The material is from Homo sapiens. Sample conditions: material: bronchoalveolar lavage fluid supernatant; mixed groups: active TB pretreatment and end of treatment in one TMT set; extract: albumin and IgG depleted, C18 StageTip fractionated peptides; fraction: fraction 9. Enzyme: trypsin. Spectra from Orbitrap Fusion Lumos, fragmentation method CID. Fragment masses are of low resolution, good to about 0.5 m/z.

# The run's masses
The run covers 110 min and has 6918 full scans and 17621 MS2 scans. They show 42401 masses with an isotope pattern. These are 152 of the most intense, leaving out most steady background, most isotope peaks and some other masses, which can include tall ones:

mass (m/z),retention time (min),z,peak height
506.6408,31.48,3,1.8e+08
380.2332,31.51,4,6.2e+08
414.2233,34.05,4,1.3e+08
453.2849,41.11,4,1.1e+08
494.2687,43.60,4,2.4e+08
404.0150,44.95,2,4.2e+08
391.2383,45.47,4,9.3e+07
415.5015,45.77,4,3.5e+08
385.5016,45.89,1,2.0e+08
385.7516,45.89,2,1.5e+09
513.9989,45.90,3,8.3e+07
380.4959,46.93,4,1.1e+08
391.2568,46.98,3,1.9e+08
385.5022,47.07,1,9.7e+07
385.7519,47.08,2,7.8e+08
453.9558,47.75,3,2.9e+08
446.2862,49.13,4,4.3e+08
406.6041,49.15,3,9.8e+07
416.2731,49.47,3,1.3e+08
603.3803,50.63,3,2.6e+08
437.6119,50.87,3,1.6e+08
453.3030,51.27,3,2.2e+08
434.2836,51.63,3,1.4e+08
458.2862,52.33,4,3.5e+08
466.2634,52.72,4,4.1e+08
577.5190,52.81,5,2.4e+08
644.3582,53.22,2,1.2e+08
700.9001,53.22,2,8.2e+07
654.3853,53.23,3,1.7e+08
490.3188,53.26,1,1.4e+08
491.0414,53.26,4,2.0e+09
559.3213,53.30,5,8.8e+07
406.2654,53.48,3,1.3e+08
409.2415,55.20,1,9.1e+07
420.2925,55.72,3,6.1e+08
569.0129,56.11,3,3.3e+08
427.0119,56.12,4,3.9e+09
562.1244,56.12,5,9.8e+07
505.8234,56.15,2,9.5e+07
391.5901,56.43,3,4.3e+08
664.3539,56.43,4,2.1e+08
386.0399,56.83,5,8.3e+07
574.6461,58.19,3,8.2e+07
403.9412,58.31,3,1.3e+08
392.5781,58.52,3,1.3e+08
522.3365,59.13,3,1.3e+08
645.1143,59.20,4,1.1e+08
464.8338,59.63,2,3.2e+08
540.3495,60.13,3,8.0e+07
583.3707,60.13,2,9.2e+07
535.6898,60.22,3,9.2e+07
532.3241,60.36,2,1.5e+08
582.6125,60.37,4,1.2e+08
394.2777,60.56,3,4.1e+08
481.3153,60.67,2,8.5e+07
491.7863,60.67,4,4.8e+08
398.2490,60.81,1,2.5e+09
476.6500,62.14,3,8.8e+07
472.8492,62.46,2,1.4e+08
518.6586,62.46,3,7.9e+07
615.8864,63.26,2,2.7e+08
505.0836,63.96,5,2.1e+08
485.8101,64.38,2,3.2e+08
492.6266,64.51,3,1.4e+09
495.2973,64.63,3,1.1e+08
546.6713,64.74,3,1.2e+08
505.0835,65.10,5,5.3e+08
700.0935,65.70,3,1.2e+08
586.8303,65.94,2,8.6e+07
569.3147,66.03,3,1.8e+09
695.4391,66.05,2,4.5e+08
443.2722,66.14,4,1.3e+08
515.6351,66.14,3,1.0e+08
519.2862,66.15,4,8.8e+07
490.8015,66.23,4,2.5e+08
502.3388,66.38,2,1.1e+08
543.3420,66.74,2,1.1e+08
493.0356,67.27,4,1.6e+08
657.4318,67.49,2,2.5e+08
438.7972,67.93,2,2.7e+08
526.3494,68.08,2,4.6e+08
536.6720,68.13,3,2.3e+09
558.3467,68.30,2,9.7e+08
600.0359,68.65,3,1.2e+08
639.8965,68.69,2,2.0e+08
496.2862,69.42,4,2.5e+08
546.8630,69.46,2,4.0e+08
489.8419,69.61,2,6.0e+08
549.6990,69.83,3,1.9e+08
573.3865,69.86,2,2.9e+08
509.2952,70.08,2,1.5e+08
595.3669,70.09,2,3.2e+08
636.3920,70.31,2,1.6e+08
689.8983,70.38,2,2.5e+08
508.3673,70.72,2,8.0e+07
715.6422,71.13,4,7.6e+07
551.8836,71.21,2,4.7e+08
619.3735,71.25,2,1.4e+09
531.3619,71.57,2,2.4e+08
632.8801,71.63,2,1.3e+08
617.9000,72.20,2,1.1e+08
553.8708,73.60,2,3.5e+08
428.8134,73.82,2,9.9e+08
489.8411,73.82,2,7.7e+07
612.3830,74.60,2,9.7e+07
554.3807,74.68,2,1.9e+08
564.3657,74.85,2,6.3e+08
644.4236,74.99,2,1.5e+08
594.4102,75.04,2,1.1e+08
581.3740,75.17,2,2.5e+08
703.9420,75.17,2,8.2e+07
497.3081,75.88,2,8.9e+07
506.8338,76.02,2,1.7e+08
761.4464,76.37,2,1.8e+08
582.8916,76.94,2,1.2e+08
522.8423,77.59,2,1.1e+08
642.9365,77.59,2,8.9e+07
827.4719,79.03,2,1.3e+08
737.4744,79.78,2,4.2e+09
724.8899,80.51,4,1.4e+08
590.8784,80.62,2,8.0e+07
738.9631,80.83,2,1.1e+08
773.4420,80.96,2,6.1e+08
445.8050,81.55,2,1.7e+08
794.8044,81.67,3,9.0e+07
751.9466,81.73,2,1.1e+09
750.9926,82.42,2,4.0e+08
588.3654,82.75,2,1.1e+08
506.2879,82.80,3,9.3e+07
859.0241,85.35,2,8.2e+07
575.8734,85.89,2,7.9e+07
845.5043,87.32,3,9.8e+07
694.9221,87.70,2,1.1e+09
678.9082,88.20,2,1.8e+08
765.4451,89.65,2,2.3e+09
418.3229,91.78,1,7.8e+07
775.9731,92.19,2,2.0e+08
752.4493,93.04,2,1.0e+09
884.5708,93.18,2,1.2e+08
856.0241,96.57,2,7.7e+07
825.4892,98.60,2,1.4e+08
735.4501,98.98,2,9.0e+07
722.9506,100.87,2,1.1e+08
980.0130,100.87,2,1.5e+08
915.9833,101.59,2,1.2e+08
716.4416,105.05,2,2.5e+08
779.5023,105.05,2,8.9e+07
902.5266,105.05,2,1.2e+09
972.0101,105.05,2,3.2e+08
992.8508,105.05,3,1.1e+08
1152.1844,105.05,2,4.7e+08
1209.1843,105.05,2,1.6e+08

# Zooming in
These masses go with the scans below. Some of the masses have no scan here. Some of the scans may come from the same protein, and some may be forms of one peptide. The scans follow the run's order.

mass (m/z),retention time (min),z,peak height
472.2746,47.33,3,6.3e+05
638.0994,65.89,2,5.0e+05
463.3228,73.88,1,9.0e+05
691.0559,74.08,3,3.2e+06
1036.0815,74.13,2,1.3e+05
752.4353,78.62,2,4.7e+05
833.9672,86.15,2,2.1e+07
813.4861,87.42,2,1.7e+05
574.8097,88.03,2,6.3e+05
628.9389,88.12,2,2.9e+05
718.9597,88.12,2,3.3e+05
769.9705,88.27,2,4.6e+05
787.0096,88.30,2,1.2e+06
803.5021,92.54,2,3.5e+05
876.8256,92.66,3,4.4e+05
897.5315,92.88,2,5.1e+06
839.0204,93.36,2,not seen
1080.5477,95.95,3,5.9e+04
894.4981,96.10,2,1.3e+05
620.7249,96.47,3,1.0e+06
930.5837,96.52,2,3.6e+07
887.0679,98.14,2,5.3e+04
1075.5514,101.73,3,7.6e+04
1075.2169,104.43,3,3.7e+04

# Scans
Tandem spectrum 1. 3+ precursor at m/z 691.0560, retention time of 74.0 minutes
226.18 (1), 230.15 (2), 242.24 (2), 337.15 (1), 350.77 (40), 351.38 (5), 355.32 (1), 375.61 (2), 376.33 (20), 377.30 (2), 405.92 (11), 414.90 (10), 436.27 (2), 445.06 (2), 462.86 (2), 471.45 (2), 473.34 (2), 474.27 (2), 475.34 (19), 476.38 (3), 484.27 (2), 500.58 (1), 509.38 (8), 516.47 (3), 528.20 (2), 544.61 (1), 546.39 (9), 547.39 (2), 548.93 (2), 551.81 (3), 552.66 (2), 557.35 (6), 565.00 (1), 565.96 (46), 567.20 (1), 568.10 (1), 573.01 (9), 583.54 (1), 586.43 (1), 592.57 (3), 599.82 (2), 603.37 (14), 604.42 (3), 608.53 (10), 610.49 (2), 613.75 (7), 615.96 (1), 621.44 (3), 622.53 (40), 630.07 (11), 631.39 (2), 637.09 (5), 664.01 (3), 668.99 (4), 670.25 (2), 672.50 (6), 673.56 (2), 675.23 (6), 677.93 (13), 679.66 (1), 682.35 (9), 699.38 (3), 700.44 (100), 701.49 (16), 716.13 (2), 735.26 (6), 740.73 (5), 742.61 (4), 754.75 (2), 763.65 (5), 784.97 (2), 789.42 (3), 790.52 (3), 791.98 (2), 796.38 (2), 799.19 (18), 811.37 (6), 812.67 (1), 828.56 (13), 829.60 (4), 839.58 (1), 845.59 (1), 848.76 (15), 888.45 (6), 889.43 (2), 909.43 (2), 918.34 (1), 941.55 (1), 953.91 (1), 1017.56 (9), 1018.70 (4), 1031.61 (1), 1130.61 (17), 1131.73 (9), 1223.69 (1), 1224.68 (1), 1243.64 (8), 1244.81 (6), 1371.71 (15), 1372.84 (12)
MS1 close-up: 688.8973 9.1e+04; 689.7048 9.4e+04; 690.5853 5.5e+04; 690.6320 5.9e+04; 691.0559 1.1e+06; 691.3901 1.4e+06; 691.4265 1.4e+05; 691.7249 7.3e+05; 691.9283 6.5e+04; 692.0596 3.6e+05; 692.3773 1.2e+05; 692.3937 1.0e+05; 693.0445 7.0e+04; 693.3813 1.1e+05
Interpretation: VHQYFNVELIQPGAVK[+229.1629]
Reliability: near certain, 99%
Interpreted peaks: {"350.77": "y5 2+", "376.33": "y1", "377.30": "y1 M+1", "414.90": "y6 2+", "471.45": "y7 2+", "475.34": "y2", "476.38": "y2 M+1", "509.38": "b8 2+", "528.20": "b4", "546.39": "y3", "547.39": "y3 M+1", "565.96": "b9 2+", "592.57": "y9 2+", "603.37": "y4", "604.42": "y4 M+1", "622.53": "b10 2+", "675.23": "b5", "700.44": "y5", "701.49": "y5 M+1", "789.42": "b6", "799.19": "b14 2+", "828.56": "y6", "829.60": "y6 M+1", "848.76": "b15 2+", "888.45": "b7", "889.43": "b7 M+1", "1017.56": "b8", "1018.70": "b8 M+1", "1130.61": "b9", "1131.73": "b9 M+1", "1243.64": "b10", "1244.81": "b10 M+1", "1371.71": "b11", "1372.84": "b11 M+1"}

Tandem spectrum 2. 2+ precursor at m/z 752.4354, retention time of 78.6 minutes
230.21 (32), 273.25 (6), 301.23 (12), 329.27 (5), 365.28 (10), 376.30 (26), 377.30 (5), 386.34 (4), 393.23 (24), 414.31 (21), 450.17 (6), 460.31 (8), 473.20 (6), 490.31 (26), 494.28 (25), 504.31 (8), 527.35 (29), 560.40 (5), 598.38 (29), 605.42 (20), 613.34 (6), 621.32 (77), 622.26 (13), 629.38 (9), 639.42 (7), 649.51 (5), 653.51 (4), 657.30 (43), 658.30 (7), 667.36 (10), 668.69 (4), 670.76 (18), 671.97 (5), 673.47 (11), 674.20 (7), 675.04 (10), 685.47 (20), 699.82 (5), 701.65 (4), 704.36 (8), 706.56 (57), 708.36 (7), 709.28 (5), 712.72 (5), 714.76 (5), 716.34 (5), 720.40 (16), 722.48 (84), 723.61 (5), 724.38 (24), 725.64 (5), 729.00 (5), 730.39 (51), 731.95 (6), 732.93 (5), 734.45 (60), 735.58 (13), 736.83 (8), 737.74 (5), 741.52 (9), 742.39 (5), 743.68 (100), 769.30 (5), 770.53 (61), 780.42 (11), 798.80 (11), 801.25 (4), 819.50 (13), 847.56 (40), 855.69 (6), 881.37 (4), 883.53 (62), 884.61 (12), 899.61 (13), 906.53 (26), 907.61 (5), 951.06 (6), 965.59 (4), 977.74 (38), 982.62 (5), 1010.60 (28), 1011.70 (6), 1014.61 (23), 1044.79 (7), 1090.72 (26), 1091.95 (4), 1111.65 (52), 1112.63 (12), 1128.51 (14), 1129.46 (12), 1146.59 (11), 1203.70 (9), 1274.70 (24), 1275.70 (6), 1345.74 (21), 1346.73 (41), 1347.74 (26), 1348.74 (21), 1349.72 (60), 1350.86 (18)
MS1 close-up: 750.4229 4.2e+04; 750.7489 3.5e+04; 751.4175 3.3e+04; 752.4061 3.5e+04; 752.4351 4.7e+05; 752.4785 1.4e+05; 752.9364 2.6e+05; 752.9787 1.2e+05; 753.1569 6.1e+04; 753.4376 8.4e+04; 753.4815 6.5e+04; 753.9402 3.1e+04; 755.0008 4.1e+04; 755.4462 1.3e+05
Interpretation: [+229.1629]-YTYLIMNK[+229.1629]
Reliability: near certain, 99%
Interpreted peaks: {"365.28": "a1", "376.30": "y1", "377.30": "y1 M+1", "393.23": "b1", "490.31": "y2", "494.28": "b2", "621.32": "y3", "622.26": "y3 M+1", "629.38": "a3", "639.42": "b3-H2O", "657.30": "b3", "658.30": "b3 M+1", "734.45": "y4", "735.58": "y4 M+1", "743.68": "parent-H2O 2+", "770.53": "b4", "847.56": "y5", "883.53": "b5", "884.61": "b5 M+1", "1010.60": "y6", "1011.70": "y6 M+1", "1014.61": "b6", "1111.65": "y7", "1112.63": "y7 M+1", "1128.51": "b7", "1129.46": "b7 M+1"}

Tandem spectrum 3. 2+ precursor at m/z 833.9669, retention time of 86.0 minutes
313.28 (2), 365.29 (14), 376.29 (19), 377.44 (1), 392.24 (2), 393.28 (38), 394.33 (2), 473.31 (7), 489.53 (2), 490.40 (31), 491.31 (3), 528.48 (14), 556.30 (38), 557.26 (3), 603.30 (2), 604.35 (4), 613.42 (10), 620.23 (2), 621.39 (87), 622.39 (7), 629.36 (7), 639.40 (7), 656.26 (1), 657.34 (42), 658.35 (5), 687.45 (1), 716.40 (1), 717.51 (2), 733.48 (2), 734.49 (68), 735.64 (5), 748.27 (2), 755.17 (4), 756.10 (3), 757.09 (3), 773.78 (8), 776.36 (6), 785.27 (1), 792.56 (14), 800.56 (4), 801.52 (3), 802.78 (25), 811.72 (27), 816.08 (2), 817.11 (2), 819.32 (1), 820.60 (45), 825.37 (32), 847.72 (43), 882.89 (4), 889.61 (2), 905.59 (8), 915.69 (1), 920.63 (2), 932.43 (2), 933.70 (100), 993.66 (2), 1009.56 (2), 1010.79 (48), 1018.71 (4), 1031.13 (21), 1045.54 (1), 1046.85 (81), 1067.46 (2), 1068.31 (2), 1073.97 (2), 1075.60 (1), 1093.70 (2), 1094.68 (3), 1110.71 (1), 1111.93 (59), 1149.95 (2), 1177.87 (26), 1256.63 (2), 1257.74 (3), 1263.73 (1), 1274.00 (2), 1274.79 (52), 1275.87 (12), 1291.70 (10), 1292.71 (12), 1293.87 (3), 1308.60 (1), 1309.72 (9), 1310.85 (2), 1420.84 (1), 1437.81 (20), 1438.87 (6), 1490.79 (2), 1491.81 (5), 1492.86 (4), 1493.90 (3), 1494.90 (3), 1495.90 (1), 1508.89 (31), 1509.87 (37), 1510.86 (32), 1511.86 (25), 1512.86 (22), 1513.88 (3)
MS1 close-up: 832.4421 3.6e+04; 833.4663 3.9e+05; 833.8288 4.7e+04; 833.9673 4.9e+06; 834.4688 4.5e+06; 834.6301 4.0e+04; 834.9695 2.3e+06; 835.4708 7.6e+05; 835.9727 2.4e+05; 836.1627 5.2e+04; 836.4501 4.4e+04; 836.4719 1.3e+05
Relative to scan 2, this peptide measures about 163.06 Da heavier. Recurring here: scan 2's b1, y1, y2, y3, y4, y5, y6 and y7. Moved by the same mass: that scan's b2 to 657.34 (b3 here), b3 to 820.60 (b4 here), b4 to 933.70 (b5 here), b5 to 1046.85 (b6 here), b6 to 1177.87 (b7 here).
Interpretation: [+229.1629]-YYTYLIMNK[+229.1629]
Reliability: near certain, 99%
Interpreted peaks: {"365.29": "a1", "376.29": "y1", "377.44": "y1 M+1", "393.28": "b1", "394.33": "b1 M+1", "473.31": "y2-NH3", "490.40": "y2", "491.31": "y2 M+1", "528.48": "a2", "556.30": "b2", "557.26": "b2 M+1", "604.35": "y3-NH3", "621.39": "y3", "622.39": "y3 M+1", "629.36": "a3", "639.40": "b3-H2O", "657.34": "b3", "658.35": "b3 M+1", "717.51": "y4-NH3", "734.49": "y4", "735.64": "y4 M+1", "792.56": "a4", "820.60": "b4", "825.37": "parent-H2O 2+", "847.72": "y5", "905.59": "a5", "933.70": "b5", "993.66": "y6-NH3", "1010.79": "y6", "1018.71": "a6", "1046.85": "b6", "1094.68": "y7-NH3", "1111.93": "y7", "1177.87": "b7", "1257.74": "y8-NH3", "1274.79": "y8", "1275.87": "y8 M+1", "1291.70": "b8"}

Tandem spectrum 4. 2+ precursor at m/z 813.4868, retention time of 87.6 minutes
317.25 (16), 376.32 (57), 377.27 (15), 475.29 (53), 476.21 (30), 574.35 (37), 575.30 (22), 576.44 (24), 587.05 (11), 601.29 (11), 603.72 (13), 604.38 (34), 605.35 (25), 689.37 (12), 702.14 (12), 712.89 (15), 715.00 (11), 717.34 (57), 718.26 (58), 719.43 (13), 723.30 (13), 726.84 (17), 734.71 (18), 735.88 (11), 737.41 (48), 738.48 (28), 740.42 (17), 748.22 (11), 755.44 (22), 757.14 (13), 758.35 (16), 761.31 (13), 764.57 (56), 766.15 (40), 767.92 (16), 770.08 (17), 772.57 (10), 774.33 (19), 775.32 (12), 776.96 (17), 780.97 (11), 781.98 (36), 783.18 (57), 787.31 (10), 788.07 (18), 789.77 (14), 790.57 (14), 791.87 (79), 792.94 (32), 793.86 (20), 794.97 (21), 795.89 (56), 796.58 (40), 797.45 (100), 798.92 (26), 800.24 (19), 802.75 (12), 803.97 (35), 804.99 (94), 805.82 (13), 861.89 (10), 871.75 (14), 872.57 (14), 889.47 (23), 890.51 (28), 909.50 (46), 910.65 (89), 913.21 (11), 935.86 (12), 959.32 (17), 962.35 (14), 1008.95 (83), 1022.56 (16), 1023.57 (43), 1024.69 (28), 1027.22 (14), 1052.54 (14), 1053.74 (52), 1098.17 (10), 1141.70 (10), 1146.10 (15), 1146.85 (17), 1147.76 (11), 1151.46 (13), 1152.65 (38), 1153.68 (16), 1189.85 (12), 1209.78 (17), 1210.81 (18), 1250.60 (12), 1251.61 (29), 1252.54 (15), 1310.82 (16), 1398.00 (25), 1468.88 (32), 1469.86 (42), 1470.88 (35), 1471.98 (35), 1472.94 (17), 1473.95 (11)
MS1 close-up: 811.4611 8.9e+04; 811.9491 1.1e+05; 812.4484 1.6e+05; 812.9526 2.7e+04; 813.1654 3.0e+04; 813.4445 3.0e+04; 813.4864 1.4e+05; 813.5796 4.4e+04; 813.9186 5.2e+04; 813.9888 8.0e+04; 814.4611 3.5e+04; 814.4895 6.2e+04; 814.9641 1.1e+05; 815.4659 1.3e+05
Interpretation: [+229.1629]-STWLTAYVVK[+229.1629]
Reliability: near certain, 99%
Interpreted peaks: {"317.25": "b1", "376.32": "y1", "377.27": "y1 M+1", "475.29": "y2", "574.35": "y3", "604.38": "b3", "689.37": "a4", "717.34": "b4", "737.41": "y4", "738.48": "y4 M+1", "889.47": "b6", "909.50": "y6", "1022.56": "y7", "1052.54": "b7", "1250.60": "b9"}

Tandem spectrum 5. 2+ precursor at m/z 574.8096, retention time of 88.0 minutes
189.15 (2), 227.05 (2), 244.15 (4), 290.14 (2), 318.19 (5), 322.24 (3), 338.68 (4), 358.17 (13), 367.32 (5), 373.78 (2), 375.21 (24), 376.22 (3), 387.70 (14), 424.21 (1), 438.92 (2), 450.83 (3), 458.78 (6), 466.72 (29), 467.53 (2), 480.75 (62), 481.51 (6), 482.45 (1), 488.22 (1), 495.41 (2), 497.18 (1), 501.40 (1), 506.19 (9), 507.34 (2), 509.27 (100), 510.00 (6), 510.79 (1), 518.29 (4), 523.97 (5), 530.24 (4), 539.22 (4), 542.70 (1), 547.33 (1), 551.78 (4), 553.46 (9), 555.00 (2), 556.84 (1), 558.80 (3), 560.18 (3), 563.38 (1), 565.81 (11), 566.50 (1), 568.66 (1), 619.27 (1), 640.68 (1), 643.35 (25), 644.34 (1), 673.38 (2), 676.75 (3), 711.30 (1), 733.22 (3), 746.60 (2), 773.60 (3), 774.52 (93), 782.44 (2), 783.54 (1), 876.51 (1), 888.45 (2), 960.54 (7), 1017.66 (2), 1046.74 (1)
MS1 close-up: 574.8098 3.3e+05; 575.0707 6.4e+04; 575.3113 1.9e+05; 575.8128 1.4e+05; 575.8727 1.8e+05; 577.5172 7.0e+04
Interpretation: [+229.1629]-HYLMWGL
Reliability: near certain, 99%
Interpreted peaks: {"358.17": "y3-NH3", "367.32": "b1", "375.21": "y3", "376.22": "y3 M+1", "387.70": "b4 2+", "480.75": "b5 2+", "506.19": "y4", "507.34": "y4 M+1", "509.27": "b6 2+", "530.24": "b2", "565.81": "parent-H2O 2+", "643.35": "b3", "644.34": "b3 M+1", "774.52": "b4", "960.54": "b5", "1017.66": "b6"}

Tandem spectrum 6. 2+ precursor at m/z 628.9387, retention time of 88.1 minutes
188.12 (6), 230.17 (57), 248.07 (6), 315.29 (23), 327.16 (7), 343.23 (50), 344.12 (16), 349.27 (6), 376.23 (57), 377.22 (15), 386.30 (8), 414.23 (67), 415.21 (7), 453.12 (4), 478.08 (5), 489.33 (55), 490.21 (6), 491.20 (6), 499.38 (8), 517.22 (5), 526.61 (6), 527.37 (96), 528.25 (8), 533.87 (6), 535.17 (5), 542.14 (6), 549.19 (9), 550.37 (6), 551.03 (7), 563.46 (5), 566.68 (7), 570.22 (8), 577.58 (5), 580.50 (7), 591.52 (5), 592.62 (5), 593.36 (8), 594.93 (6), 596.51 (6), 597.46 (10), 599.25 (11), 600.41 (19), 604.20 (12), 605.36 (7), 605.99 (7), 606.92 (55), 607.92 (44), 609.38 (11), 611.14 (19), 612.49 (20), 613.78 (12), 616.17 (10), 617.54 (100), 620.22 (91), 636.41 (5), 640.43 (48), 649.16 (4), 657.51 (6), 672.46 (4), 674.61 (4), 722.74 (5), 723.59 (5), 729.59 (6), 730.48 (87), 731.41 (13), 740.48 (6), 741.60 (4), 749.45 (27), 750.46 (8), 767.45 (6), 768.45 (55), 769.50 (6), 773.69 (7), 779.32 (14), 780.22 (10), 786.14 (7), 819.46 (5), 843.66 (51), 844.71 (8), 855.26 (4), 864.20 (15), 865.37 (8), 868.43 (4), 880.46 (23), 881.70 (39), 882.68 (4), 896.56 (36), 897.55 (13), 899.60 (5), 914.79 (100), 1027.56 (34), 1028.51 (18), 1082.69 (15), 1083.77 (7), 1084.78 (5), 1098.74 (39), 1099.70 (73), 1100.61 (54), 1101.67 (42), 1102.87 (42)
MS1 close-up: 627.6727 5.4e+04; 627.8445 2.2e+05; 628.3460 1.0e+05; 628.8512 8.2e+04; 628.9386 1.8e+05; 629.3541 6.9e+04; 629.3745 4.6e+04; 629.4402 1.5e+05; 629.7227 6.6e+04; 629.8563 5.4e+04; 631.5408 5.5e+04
Interpretation: [+229.1629]-LALLQLK[+229.1629]
Reliability: near certain, 99%
Interpreted peaks: {"315.29": "a1", "343.23": "b1", "376.23": "y1", "377.22": "y1 M+1", "386.30": "a2", "414.23": "b2", "415.21": "b2 M+1", "489.33": "y2", "490.21": "y2 M+1", "499.38": "a3", "527.37": "b3", "528.25": "b3 M+1", "600.41": "y3-NH3", "612.49": "a4", "617.54": "y3", "620.22": "parent-H2O 2+", "640.43": "b4", "730.48": "y4", "731.41": "y4 M+1", "740.48": "a5", "768.45": "b5", "769.50": "b5 M+1", "843.66": "y5", "844.71": "y5 M+1", "881.70": "b6", "882.68": "b6 M+1", "914.79": "y6"}

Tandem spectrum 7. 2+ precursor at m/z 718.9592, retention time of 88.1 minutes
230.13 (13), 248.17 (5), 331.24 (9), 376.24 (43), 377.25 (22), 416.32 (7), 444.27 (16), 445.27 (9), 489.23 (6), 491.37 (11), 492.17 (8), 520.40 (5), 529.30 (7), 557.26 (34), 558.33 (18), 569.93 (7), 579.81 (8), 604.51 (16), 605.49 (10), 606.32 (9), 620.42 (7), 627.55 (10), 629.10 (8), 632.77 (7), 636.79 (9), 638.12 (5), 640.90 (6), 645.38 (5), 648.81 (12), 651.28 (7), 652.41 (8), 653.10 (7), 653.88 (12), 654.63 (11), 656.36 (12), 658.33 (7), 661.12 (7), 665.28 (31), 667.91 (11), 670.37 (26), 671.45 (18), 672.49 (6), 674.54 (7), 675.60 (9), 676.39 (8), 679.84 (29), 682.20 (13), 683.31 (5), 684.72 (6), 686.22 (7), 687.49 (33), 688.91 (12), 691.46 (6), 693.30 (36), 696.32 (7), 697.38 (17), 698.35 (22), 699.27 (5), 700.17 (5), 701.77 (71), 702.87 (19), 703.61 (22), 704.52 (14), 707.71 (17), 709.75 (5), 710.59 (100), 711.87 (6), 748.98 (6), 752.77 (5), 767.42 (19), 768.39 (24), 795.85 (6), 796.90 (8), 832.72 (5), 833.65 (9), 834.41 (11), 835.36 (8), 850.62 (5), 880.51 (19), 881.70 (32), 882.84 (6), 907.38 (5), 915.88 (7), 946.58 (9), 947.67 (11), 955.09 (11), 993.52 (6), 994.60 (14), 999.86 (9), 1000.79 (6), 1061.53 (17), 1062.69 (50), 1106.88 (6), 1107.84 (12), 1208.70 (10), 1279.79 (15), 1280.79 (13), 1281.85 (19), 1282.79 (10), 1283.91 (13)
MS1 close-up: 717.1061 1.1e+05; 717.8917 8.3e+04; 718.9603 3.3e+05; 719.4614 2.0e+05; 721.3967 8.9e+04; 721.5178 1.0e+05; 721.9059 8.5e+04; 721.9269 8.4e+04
Interpretation: [+229.1629]-TLIIYLDK[+229.1629]
Reliability: near certain, 99%
Interpreted peaks: {"331.24": "b1", "376.24": "y1", "416.32": "a2", "444.27": "b2", "491.37": "y2", "529.30": "a3", "557.26": "b3", "652.41": "b4-H2O", "670.37": "b4", "767.42": "y4", "880.51": "y5", "946.58": "b6", "993.52": "y6", "1061.53": "b7"}

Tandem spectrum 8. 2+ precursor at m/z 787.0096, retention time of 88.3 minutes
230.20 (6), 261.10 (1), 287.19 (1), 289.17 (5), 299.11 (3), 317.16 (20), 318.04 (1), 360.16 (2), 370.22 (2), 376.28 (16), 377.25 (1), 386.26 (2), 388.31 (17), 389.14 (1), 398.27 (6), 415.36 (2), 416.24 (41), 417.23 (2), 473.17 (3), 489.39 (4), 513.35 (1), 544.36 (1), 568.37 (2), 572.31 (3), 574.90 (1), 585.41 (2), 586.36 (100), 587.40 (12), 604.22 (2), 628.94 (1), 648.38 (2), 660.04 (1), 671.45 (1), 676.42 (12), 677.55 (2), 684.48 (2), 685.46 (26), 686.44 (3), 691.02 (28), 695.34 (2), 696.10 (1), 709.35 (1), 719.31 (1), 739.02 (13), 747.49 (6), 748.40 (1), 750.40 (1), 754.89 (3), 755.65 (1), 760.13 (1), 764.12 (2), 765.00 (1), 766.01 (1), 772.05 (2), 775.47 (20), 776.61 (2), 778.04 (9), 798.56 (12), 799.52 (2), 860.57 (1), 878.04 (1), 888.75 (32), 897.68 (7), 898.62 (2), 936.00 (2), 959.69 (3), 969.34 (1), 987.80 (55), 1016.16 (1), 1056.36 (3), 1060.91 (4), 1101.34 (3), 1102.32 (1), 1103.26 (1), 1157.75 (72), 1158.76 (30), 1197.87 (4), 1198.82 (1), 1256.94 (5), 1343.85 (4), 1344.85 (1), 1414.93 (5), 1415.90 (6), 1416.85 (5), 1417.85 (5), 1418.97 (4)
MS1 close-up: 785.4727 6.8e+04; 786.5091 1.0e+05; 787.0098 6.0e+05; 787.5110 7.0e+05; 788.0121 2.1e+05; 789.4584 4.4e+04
Interpretation: [+229.1629]-SVPYVIVPLK[+229.1629]
Reliability: near certain, 99%
Interpreted peaks: {"289.17": "a1", "317.16": "b1", "376.28": "y1", "377.25": "y1 M+1", "388.31": "a2", "398.27": "b2-H2O", "416.24": "b2", "417.23": "b2 M+1", "489.39": "y2", "586.36": "y3", "587.40": "y3 M+1", "648.38": "a4", "676.42": "b4", "677.55": "b4 M+1", "685.46": "y4", "686.44": "y4 M+1", "747.49": "a5", "775.47": "b5", "776.61": "b5 M+1", "778.04": "parent-H2O 2+", "798.56": "y5", "799.52": "y5 M+1", "897.68": "y6", "898.62": "y6 M+1", "959.69": "a7", "987.80": "b7", "1157.75": "y8", "1158.76": "y8 M+1", "1197.87": "b9", "1198.82": "b9 M+1", "1256.94": "y9"}

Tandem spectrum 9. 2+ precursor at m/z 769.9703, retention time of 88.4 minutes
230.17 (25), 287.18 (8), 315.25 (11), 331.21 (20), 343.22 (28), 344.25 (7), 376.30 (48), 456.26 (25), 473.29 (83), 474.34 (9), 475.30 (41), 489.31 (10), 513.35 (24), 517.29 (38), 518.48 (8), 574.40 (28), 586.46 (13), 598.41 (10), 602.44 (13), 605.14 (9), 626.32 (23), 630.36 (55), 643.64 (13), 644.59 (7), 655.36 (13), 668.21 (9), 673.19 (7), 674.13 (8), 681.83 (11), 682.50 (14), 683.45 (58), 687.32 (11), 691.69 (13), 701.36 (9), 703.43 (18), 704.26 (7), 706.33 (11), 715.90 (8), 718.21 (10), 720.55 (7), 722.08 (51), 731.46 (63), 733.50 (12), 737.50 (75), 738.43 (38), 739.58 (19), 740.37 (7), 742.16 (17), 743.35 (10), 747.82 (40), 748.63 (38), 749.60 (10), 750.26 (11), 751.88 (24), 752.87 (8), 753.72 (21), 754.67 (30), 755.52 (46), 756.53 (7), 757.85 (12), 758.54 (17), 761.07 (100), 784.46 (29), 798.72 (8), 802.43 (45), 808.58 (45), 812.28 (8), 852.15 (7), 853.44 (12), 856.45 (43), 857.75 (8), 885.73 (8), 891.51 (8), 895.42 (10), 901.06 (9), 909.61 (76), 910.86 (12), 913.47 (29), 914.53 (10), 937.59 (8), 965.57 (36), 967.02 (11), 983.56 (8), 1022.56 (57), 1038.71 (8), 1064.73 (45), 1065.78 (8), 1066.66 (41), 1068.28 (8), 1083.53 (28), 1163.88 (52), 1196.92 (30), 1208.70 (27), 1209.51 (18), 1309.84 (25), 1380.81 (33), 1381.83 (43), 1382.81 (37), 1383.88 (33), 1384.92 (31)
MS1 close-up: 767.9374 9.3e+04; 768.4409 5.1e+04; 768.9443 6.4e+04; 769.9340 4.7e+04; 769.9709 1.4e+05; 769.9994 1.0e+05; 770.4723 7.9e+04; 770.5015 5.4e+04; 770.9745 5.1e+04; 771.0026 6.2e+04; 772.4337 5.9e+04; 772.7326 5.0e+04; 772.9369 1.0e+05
Relative to scan 4, the neutral mass is about 87.03 Da lighter. Shared peaks include scan 4's y1, y2, y3, y4, y6 and y7. Moved by the same mass: scan 4's b3 to 517.29 (b2 here), b4 to 630.36 (b3 here), b6 to 802.43 (b5 here), b7 to 965.57 (b6 here).
Interpretation: [+229.1629]-TWLTAYVVK[+229.1629]
Reliability: near certain, 99%
Interpreted peaks: {"331.21": "b1", "376.30": "y1", "475.30": "y2", "489.31": "a2", "517.29": "b2", "518.48": "b2 M+1", "574.40": "y3", "602.44": "a3", "605.14": "y8 2+", "630.36": "b3", "703.43": "a4", "720.55": "y4-NH3", "731.46": "b4", "737.50": "y4", "738.43": "y4 M+1", "761.07": "parent-H2O 2+", "784.46": "b5-H2O", "802.43": "b5", "808.58": "y5", "891.51": "y6-H2O", "909.61": "y6", "937.59": "a6", "965.57": "b6", "1022.56": "y7", "1064.73": "b7", "1065.78": "b7 M+1", "1208.70": "y8", "1209.51": "y8 M+1"}

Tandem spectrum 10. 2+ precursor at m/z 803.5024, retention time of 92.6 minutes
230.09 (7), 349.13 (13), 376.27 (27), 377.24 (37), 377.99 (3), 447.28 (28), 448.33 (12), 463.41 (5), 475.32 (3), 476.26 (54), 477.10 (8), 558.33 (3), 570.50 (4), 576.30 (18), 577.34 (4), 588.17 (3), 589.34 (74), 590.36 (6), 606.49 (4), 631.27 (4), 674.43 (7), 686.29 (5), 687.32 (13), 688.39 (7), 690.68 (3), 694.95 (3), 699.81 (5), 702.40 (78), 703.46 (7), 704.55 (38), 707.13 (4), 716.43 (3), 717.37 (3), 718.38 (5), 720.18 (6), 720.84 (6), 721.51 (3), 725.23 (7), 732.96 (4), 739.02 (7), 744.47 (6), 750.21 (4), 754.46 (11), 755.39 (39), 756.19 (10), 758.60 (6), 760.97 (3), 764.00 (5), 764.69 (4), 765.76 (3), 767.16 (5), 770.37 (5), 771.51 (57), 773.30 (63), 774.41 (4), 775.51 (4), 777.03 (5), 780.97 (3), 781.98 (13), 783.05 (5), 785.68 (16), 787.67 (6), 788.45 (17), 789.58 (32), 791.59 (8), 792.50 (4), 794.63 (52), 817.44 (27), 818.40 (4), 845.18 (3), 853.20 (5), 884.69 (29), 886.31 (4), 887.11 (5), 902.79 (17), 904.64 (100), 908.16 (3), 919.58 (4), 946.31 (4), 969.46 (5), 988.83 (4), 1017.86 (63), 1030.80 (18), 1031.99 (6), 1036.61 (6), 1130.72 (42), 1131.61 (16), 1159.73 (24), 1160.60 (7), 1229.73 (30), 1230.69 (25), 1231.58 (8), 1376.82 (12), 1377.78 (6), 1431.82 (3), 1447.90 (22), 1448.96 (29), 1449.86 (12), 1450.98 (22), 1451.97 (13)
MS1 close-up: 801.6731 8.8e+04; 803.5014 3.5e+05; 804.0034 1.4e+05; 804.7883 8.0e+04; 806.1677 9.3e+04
Interpretation: [+229.1629]-FVLISLQEAK[+229.1629]
Reliability: near certain, 99%
Interpreted peaks: {"349.13": "a1", "376.27": "y1", "377.24": "b1", "447.28": "y2", "476.26": "b2", "477.10": "b2 M+1", "558.33": "y3-H2O", "576.30": "y3", "577.34": "y3 M+1", "589.34": "b3", "590.36": "b3 M+1", "674.43": "a4", "687.32": "y4-NH3", "688.39": "y4-NH3 M+1", "702.40": "b4", "703.46": "b4 M+1", "704.55": "y4", "771.51": "b5-H2O", "789.58": "b5", "794.63": "parent-H2O 2+", "817.44": "y5", "818.40": "y5 M+1", "884.69": "b6-H2O", "904.64": "y6", "1017.86": "y7", "1130.72": "y8", "1131.61": "y8 M+1", "1159.73": "b8", "1160.60": "b8 M+1", "1229.73": "y9"}

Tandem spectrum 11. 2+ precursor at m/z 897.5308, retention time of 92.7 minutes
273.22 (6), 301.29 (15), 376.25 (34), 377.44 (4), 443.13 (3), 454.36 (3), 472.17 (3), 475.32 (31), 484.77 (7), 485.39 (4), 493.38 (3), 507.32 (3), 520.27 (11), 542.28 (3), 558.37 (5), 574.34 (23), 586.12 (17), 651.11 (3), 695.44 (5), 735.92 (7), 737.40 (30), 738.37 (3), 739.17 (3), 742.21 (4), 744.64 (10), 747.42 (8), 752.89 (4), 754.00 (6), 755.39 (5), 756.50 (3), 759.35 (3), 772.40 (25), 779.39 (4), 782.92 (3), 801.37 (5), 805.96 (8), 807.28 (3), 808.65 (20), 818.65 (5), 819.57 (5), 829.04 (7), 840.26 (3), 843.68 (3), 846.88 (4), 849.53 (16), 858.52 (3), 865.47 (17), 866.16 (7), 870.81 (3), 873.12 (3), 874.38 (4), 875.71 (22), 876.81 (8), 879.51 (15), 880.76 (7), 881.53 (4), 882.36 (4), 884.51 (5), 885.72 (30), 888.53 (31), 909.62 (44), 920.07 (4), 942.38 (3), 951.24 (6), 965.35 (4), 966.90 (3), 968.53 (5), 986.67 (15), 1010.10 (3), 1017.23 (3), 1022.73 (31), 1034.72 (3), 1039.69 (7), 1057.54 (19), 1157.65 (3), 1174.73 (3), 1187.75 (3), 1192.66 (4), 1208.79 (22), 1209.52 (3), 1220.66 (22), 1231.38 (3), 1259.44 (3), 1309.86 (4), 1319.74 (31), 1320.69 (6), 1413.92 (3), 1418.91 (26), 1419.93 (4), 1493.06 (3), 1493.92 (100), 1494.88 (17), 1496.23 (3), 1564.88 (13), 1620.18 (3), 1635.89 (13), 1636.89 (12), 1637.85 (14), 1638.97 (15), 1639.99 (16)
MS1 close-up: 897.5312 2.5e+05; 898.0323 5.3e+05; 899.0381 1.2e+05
Against scan 4, the neutral mass is about 168.09 Da heavier. Shared peaks include scan 4's y1, y2, y3, y4, y6 and y7. Shifted by that mass: scan 4's b1 to 485.39 (b3 here), b3 to 772.40 (b5 here), b4 to 885.72 (b6 here), b6 to 1057.54 (b8 here), b7 to 1220.66 (b9 here).
Interpretation: [+229.1629]-APSTWLTAYVVK[+229.1629]
Reliability: near certain, 99%
Interpreted peaks: {"273.22": "a1", "301.29": "b1", "376.25": "y1", "377.44": "y1 M+1", "475.32": "y2", "485.39": "b3", "558.37": "a4", "574.34": "y3", "586.12": "b4", "737.40": "y4", "738.37": "y4 M+1", "744.64": "a5", "772.40": "b5", "808.65": "y5", "885.72": "b6", "888.53": "parent-H2O 2+", "909.62": "y6", "968.53": "b7-H2O", "986.67": "b7", "1022.73": "y7", "1039.69": "b8-H2O", "1057.54": "b8", "1192.66": "a9", "1208.79": "y8", "1220.66": "b9", "1309.86": "y9", "1319.74": "b10", "1320.69": "b10 M+1", "1418.91": "b11", "1419.93": "b11 M+1", "1493.92": "y11", "1494.88": "y11 M+1"}

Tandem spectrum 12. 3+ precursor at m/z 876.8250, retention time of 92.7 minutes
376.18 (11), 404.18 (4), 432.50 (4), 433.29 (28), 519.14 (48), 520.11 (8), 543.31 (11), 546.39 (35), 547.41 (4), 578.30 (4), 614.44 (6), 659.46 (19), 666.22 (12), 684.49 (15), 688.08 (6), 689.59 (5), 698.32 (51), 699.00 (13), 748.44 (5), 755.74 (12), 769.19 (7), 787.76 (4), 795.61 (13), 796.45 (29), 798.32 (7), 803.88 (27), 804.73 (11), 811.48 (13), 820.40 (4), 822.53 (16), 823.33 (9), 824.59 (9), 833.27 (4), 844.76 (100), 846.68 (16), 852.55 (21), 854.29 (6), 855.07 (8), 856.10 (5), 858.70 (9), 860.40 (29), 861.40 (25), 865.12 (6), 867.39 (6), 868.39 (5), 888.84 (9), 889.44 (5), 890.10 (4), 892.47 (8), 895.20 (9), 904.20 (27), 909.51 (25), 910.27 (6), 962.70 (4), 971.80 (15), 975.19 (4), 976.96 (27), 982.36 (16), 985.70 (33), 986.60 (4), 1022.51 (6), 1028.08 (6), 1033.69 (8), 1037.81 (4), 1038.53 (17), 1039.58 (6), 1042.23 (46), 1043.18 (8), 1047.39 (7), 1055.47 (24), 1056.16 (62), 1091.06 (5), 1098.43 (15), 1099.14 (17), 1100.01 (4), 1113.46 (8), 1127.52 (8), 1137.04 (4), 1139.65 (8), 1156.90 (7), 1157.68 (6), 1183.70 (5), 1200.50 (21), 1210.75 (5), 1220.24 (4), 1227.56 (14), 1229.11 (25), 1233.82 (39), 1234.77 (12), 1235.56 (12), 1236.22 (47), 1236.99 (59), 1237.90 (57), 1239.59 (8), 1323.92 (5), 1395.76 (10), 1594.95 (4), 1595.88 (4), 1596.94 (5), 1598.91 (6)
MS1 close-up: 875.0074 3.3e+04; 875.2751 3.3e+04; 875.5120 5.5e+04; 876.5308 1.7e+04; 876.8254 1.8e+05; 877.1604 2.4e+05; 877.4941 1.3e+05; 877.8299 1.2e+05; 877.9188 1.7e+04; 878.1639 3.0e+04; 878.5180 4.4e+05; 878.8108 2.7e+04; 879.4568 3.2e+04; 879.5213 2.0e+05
Interpretation: [+229.1629]-SSDFWGEK[+229.1629]PNLSYIIGK[+229.1629]
Reliability: near certain, 99%
Interpreted peaks: {"376.18": "y1", "404.18": "b2", "433.29": "y2", "519.14": "b3", "520.11": "b3 M+1", "546.39": "y3", "547.41": "y3 M+1", "659.46": "y4", "666.22": "b4", "698.32": "b8 2+", "796.45": "y10 2+", "803.88": "b10 2+", "822.53": "y5", "823.33": "y5 M+1", "852.55": "b5", "860.40": "b11 2+ or y11 2+", "895.20": "b12-H2O 2+", "904.20": "b12 2+", "909.51": "y6 or b6", "982.36": "y13 2+", "985.70": "b13 2+", "1022.51": "y7", "1038.53": "b7", "1039.58": "b7 M+1", "1042.23": "b14 2+", "1055.47": "y14 2+", "1098.43": "b15 2+", "1127.52": "b16 2+", "1156.90": "y16 2+", "1233.82": "y9", "1234.77": "y9 M+1", "1395.76": "b8"}

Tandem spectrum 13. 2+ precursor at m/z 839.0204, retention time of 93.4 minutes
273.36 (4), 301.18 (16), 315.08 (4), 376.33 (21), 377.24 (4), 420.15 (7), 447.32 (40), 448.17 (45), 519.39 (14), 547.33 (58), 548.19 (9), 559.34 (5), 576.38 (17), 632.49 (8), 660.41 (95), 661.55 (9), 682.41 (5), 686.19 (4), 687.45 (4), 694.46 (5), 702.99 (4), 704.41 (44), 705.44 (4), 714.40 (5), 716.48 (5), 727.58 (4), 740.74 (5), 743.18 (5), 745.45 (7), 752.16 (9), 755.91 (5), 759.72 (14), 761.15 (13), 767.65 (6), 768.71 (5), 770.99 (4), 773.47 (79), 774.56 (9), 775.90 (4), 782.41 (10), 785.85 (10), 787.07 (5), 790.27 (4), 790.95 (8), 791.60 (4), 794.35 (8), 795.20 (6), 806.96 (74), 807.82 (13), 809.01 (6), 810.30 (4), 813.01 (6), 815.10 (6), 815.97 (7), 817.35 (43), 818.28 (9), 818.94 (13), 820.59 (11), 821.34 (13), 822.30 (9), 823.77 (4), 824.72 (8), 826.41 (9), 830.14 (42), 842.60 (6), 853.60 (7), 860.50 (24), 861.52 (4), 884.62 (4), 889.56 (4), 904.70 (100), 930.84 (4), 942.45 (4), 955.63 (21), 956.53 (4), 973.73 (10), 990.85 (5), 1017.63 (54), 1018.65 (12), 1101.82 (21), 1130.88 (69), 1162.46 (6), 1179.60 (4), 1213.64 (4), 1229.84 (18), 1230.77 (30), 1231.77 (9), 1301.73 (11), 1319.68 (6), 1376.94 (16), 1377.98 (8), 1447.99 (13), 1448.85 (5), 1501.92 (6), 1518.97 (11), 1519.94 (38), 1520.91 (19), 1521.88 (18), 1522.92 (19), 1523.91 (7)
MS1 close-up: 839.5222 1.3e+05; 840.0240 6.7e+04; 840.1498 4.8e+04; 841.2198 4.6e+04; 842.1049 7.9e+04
Against scan 10, this peptide measures about 71.04 Da heavier. The peaks in common include scan 10's y2, y3, y4, y5, y6, y7, y8 and y9. Moved by the same mass: that scan's b1 to 448.17 (b2 here), b2 to 547.33 (b3 here), b3 to 660.41 (b4 here), b4 to 773.47 (b5 here), b5 to 860.50 (b6 here).
Interpretation: [+229.1629]-AFVLISLQEAK[+229.1629]
Reliability: near certain, 99%
Interpreted peaks: {"273.36": "a1", "301.18": "b1", "376.33": "y1", "377.24": "y1 M+1", "447.32": "y2", "448.17": "b2", "519.39": "a3", "547.33": "b3", "548.19": "b3 M+1", "559.34": "y3-NH3", "576.38": "y3", "632.49": "a4", "660.41": "b4", "661.55": "b4 M+1", "687.45": "y4-NH3", "704.41": "y4", "705.44": "y4 M+1", "773.47": "b5", "774.56": "b5 M+1", "817.35": "y5", "818.28": "y5 M+1", "830.14": "parent-H2O 2+", "842.60": "b6-H2O", "860.50": "b6", "861.52": "b6 M+1", "904.70": "y6", "955.63": "b7-H2O", "956.53": "b7-H2O M+1", "973.73": "b7", "1017.63": "y7", "1018.65": "y7 M+1", "1101.82": "b8", "1130.88": "y8", "1213.64": "b9-NH3", "1229.84": "y9", "1230.77": "b9", "1231.77": "b9 M+1", "1301.73": "b10", "1376.94": "y10", "1377.98": "y10 M+1"}

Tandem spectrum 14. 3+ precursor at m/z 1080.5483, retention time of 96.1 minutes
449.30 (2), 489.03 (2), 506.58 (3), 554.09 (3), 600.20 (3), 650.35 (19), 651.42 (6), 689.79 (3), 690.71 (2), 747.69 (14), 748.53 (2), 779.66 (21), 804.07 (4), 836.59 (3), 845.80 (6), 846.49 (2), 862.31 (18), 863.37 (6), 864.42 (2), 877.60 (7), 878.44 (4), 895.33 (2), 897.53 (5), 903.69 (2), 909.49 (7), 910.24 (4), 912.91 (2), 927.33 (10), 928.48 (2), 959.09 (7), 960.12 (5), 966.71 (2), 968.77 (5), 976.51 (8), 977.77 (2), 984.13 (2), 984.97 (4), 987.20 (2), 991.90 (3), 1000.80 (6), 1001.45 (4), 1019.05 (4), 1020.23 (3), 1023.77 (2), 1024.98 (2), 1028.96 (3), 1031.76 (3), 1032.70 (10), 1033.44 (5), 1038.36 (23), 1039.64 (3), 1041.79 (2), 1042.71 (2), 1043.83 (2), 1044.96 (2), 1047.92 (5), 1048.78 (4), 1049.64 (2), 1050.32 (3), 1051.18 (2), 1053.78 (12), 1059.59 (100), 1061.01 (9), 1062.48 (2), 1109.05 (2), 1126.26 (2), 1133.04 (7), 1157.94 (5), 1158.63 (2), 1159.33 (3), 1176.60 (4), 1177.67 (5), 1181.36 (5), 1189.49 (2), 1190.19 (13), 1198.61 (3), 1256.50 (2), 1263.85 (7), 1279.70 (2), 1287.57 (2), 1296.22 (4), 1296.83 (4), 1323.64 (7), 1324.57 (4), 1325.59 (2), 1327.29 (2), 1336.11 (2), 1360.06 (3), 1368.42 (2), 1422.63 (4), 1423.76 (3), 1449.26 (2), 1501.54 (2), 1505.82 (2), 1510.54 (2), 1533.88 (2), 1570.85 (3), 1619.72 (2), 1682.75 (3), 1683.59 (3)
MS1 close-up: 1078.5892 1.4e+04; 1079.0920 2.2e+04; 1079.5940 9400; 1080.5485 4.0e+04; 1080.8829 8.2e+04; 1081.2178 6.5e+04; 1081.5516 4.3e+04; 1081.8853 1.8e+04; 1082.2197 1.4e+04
Interpretation: [+229.1629]-YFK[+229.1629]PGM[+15.9949]PFDLM[+15.9949]VFVTNPDGSPAYR
Reliability: very likely, 90%
Could also be: [+229.1629]-YFK[+229.1629]P[+15.9949]GMPFDLM[+15.9949]VFVTNPDGSPAYR (long shot, 5%)
Interpreted peaks (best match): {"650.35": "y6", "651.42": "y6 M+1", "779.66": "b9 2+", "862.31": "y8", "863.37": "y8 M+1", "897.53": "b3", "959.09": "b12 2+", "976.51": "y9", "1032.70": "b13 2+", "1059.59": "y10-H2O", "1158.63": "y11-H2O", "1176.60": "y11", "1198.61": "b6", "1323.64": "y12", "1324.57": "y12 M+1", "1422.63": "y13", "1423.76": "y13 M+1", "1682.75": "y15", "1683.59": "y15 M+1"}

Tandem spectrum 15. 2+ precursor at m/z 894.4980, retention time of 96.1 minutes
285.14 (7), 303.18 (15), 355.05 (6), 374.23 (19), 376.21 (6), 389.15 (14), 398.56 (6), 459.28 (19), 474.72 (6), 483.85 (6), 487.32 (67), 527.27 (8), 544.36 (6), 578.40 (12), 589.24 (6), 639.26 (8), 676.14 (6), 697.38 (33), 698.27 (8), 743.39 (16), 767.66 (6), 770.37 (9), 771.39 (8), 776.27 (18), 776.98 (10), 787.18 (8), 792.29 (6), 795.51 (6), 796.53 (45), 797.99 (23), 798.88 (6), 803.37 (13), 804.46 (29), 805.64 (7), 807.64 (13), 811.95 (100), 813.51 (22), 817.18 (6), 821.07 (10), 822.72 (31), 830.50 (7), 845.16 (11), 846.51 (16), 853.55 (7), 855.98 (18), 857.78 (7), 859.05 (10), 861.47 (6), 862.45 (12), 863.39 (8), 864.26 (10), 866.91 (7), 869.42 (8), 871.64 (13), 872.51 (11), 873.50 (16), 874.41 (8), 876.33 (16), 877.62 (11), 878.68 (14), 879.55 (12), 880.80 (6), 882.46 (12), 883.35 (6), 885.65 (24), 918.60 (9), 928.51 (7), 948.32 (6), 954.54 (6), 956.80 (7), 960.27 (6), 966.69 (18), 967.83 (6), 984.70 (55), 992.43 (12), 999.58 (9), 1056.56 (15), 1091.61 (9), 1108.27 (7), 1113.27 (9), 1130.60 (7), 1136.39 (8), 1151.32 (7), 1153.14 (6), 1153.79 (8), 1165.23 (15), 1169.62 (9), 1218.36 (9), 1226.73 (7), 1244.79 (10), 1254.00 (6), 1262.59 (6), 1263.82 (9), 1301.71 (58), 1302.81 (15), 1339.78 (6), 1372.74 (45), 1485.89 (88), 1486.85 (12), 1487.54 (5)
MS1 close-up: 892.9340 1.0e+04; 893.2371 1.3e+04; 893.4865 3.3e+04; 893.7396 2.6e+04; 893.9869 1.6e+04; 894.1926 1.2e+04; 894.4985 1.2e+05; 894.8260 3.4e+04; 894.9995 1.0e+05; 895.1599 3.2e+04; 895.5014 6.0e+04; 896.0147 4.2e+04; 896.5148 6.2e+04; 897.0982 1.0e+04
Interpretation: [+229.1629]-SGIPIVTSPYQIHF
Reliability: near certain, 99%
Interpreted peaks: {"285.14": "y2-H2O", "303.18": "y2", "374.23": "b2", "459.28": "a3", "487.32": "b3", "527.27": "y4-NH3", "544.36": "y4", "697.38": "b5", "698.27": "b5 M+1", "796.53": "b6", "804.46": "y6", "805.64": "y6 M+1", "811.95": "b13 2+", "885.65": "parent-H2O 2+", "966.69": "b8-H2O", "967.83": "b8-H2O M+1", "984.70": "b8", "992.43": "y8", "1091.61": "y9", "1226.73": "b10-H2O", "1244.79": "b10", "1301.71": "y11", "1302.81": "y11 M+1", "1372.74": "b11", "1485.89": "b12", "1486.85": "b12 M+1"}

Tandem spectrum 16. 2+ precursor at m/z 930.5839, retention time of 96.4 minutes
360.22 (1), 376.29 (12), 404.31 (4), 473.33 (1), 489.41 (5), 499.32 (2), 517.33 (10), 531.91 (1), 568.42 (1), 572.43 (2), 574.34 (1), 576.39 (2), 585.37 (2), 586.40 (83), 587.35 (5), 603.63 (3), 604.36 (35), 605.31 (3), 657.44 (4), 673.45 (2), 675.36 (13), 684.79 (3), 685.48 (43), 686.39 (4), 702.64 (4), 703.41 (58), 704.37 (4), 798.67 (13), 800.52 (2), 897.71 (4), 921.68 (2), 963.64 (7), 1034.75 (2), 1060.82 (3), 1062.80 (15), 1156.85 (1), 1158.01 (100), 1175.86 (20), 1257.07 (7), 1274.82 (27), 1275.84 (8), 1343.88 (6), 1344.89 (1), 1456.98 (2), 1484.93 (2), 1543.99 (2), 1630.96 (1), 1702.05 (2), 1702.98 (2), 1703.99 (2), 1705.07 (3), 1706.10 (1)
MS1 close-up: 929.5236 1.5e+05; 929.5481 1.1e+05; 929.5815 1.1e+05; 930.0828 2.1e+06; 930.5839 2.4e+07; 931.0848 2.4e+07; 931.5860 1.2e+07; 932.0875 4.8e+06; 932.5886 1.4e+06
Compared with scan 8, the neutral mass is about 287.15 Da heavier. The peaks in common include that scan's y5, y6, y8 and y9. Shifted by that mass: that scan's b1 to 604.36 (b4 here), b2 to 703.41 (b5 here), b4 to 963.64 (b7 here), b5 to 1062.80 (b8 here), b7 to 1274.82 (b10 here).
Interpretation: [+229.1629]-SSLSVPYVIVPLK[+229.1629]
Reliability: near certain, 99%
Interpreted peaks: {"376.29": "y1 or a2", "404.31": "b2", "499.32": "b3-H2O", "517.33": "b3", "568.42": "y3-H2O", "576.39": "a4", "586.40": "y3 or b4-H2O", "604.36": "b4", "605.31": "b4 M+1", "675.36": "a5", "685.48": "y4 or b5-H2O", "703.41": "b5", "704.37": "b5 M+1", "798.67": "y5", "800.52": "b6", "897.71": "y6", "963.64": "b7", "1060.82": "y7", "1062.80": "b8", "1158.01": "y8", "1175.86": "b9", "1257.07": "y9", "1274.82": "b10", "1275.84": "b10 M+1", "1484.93": "b12"}

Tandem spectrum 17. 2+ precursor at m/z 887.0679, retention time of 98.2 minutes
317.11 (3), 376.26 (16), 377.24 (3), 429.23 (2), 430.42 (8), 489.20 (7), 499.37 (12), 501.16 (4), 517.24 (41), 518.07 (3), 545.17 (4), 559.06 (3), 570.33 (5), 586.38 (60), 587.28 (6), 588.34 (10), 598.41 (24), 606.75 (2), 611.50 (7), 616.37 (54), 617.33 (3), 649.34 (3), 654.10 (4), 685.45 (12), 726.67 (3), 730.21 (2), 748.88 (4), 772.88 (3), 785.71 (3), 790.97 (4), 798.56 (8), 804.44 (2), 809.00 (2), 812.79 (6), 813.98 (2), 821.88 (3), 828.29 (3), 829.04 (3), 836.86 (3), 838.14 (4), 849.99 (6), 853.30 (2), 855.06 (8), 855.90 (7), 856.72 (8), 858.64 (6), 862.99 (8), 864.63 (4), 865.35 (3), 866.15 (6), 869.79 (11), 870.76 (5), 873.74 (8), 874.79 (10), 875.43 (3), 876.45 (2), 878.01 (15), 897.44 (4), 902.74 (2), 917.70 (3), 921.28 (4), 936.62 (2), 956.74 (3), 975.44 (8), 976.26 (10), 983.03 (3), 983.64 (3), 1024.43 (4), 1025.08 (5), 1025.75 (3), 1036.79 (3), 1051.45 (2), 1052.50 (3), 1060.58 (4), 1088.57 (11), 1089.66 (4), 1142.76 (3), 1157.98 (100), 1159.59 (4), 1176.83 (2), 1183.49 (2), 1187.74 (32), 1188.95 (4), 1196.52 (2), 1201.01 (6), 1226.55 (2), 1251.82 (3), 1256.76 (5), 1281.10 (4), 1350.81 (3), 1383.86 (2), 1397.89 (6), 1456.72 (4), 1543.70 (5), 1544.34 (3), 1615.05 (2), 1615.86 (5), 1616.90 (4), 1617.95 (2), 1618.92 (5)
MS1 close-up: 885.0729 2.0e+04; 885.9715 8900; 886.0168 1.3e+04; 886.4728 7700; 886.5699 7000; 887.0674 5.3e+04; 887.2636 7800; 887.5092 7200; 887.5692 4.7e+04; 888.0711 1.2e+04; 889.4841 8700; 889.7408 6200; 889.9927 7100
Relative to scan 16, this peptide measures about 87.03 Da lighter. Recurring here: that scan's y5 and y8. Moved by the same mass: scan 16's b2 to 317.11 (b1 here), b3 to 430.42 (b2 here), b4 to 517.24 (b3 here), b5 to 616.37 (b4 here), b8 to 975.44 (b7 here).
Interpretation: [+229.1629]-SLSVPYVIVPLK[+229.1629]
Reliability: near certain, 99%
Interpreted peaks: {"317.11": "b1", "376.26": "y1", "377.24": "y1 M+1", "430.42": "b2", "499.37": "b3-H2O", "517.24": "b3", "518.07": "b3 M+1", "586.38": "y3", "587.28": "y3 M+1", "588.34": "a4", "598.41": "b4-H2O", "616.37": "b4", "617.33": "b4 M+1", "685.45": "y4", "798.56": "y5", "878.01": "parent-H2O 2+", "975.44": "b7", "1088.57": "b8", "1089.66": "b8 M+1", "1157.98": "y8", "1187.74": "b9", "1397.89": "b11"}

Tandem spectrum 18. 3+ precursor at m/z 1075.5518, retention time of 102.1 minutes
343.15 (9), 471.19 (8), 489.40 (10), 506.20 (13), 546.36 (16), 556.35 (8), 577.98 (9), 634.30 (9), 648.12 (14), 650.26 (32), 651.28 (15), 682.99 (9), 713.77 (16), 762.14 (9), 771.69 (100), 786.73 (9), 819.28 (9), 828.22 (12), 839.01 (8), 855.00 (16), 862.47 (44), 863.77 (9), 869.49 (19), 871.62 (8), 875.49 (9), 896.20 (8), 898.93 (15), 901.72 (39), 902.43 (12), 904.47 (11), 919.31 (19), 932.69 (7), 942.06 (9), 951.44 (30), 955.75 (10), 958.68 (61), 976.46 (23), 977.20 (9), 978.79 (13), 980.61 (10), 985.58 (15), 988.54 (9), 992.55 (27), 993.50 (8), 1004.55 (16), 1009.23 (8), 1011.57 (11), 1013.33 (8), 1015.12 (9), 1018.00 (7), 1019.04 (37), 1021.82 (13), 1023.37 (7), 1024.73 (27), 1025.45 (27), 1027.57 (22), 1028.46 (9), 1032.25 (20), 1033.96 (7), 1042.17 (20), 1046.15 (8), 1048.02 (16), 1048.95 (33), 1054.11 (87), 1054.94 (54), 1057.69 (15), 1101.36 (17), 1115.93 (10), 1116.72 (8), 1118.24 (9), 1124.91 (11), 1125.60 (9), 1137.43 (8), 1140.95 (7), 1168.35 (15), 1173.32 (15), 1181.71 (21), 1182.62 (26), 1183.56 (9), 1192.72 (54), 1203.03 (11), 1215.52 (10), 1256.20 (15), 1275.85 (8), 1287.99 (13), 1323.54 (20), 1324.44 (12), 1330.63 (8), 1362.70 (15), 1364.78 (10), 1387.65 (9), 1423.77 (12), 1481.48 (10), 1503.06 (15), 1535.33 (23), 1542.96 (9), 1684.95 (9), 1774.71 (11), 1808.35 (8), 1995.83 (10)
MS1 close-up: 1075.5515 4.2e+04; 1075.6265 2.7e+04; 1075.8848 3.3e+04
Interpretation: [+229.1629]-YFK[+229.1629]PGMPFDLM[+15.9949]VFVTNPDGSPAYR selected as M+1
Reliability: near certain, 98%
Interpreted peaks: {"506.20": "y4", "650.26": "y6", "651.28": "y6 M+1", "713.77": "b8 2+", "771.69": "b9 2+", "828.22": "b10 2+", "862.47": "y8", "869.49": "a3", "901.72": "b11 2+", "942.06": "b12-H2O 2+", "951.44": "b12 2+", "976.46": "y9", "1021.82": "y18 2+", "1024.73": "b13 2+", "1124.91": "b15 2+", "1181.71": "b16 2+", "1182.62": "b6", "1183.56": "b6 M+1", "1287.99": "b18 2+", "1323.54": "y12", "1324.44": "y12 M+1"}

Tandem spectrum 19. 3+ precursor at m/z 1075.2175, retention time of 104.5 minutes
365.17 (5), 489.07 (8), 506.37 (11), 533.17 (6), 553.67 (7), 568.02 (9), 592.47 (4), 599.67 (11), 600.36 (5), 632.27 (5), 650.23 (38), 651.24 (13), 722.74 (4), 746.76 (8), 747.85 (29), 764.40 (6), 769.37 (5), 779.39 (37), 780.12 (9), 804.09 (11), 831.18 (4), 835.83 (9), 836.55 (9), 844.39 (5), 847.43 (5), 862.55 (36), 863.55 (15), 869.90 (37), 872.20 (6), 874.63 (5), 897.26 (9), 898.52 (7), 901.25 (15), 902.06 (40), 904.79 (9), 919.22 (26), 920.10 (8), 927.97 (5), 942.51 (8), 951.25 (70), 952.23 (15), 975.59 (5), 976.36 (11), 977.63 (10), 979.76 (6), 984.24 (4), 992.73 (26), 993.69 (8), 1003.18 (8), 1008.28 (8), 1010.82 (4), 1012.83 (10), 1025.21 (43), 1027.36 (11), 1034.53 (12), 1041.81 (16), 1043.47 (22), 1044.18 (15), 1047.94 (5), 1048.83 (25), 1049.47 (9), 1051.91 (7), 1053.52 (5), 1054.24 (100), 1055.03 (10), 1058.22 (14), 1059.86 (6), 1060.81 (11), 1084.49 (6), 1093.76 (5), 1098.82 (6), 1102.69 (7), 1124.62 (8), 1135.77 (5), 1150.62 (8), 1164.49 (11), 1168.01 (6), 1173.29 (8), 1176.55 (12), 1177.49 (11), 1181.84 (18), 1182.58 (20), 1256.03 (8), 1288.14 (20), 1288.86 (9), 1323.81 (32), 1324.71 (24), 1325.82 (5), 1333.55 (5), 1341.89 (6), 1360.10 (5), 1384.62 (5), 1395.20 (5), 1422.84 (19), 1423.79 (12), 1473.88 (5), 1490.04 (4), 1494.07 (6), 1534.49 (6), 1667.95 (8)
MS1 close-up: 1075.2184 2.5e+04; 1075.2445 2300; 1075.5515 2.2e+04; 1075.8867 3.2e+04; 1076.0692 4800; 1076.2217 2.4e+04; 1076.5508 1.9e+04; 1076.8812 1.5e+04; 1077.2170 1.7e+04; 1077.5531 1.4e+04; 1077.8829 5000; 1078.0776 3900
Compared with scan 14, the neutral mass is about 15.99 Da lighter. Recurring here: scan 14's b9 2+, y6, y8, y9, y11, y12 and y13. Moved by the same mass, divided by the ion's charge: that scan's b12 2+ to 951.25.
Interpretation: [+229.1629]-YFK[+229.1629]PGM[+15.9949]PFDLMVFVTNPDGSPAYR
Reliability: very likely, 90%
Interpreted peaks: {"489.07": "y9 2+ or b4-H2O 2+", "506.37": "y4", "650.23": "y6", "651.24": "y6 M+1", "779.39": "b9 2+", "862.55": "y8", "863.55": "y8 M+1", "869.90": "a3", "951.25": "b12 2+", "976.36": "y9", "977.63": "b4-NH3", "1051.91": "b5", "1124.62": "b15 2+", "1164.49": "y21 2+", "1176.55": "y11", "1181.84": "b16 2+ or b6-NH3", "1288.14": "b18 2+", "1323.81": "y12", "1324.71": "y12 M+1", "1422.84": "y13", "1423.79": "y13 M+1"}

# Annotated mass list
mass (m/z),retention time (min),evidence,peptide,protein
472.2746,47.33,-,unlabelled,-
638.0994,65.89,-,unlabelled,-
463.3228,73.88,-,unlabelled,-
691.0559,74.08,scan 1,VHQYFNVELIQPGAVK[+229.1629],C3
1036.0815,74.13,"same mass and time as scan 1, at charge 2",VHQYFNVELIQPGAVK[+229.1629],C3
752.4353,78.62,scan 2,[+229.1629]-YTYLIMNK[+229.1629],C3
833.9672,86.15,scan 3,[+229.1629]-YYTYLIMNK[+229.1629],C3
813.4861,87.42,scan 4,[+229.1629]-STWLTAYVVK[+229.1629],C3
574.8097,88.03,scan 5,[+229.1629]-HYLMWGL,C3
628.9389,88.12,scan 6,[+229.1629]-LALLQLK[+229.1629],C3 (or a close relative)
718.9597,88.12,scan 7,[+229.1629]-TLIIYLDK[+229.1629],C3
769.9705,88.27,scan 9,[+229.1629]-TWLTAYVVK[+229.1629],C3
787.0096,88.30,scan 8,[+229.1629]-SVPYVIVPLK[+229.1629],C3
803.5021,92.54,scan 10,[+229.1629]-FVLISLQEAK[+229.1629],C3
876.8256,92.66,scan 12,[+229.1629]-SSDFWGEK[+229.1629]PNLSYIIGK[+229.1629],C3
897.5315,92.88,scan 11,[+229.1629]-APSTWLTAYVVK[+229.1629],C3
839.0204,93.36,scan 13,[+229.1629]-AFVLISLQEAK[+229.1629],C3
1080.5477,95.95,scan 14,[+229.1629]-YFK[+229.1629]PGM[+15.9949]PFDLM[+15.9949]VFVTNPDGSPAYR (site uncertain),C3
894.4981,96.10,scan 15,[+229.1629]-SGIPIVTSPYQIHF,C3
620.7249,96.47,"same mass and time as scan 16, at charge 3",[+229.1629]-SSLSVPYVIVPLK[+229.1629],C3
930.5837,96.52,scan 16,[+229.1629]-SSLSVPYVIVPLK[+229.1629],C3
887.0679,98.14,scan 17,[+229.1629]-SLSVPYVIVPLK[+229.1629],C3
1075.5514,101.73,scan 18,[+229.1629]-YFK[+229.1629]PGMPFDLM[+15.9949]VFVTNPDGSPAYR selected as M+1,C3
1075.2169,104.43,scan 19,[+229.1629]-YFK[+229.1629]PGM[+15.9949]PFDLMVFVTNPDGSPAYR,C3

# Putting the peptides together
- Scans 1, 2, 3, 4, 5, 6, 7, 8, 9, 10, 11, 12, 13, 14, 15, 16, 17, 18 and 19: 17 peptides of Complement C3 (C3, P01024). These scans cover residues 344-357, 363-386, 489-497, 892-904, 1073-1084, 1145-1155, 1238-1244, 1443-1450, 1463-1478 and 1601-1624 of its 1663 residues. 1 of the peptides could also come from a close relative.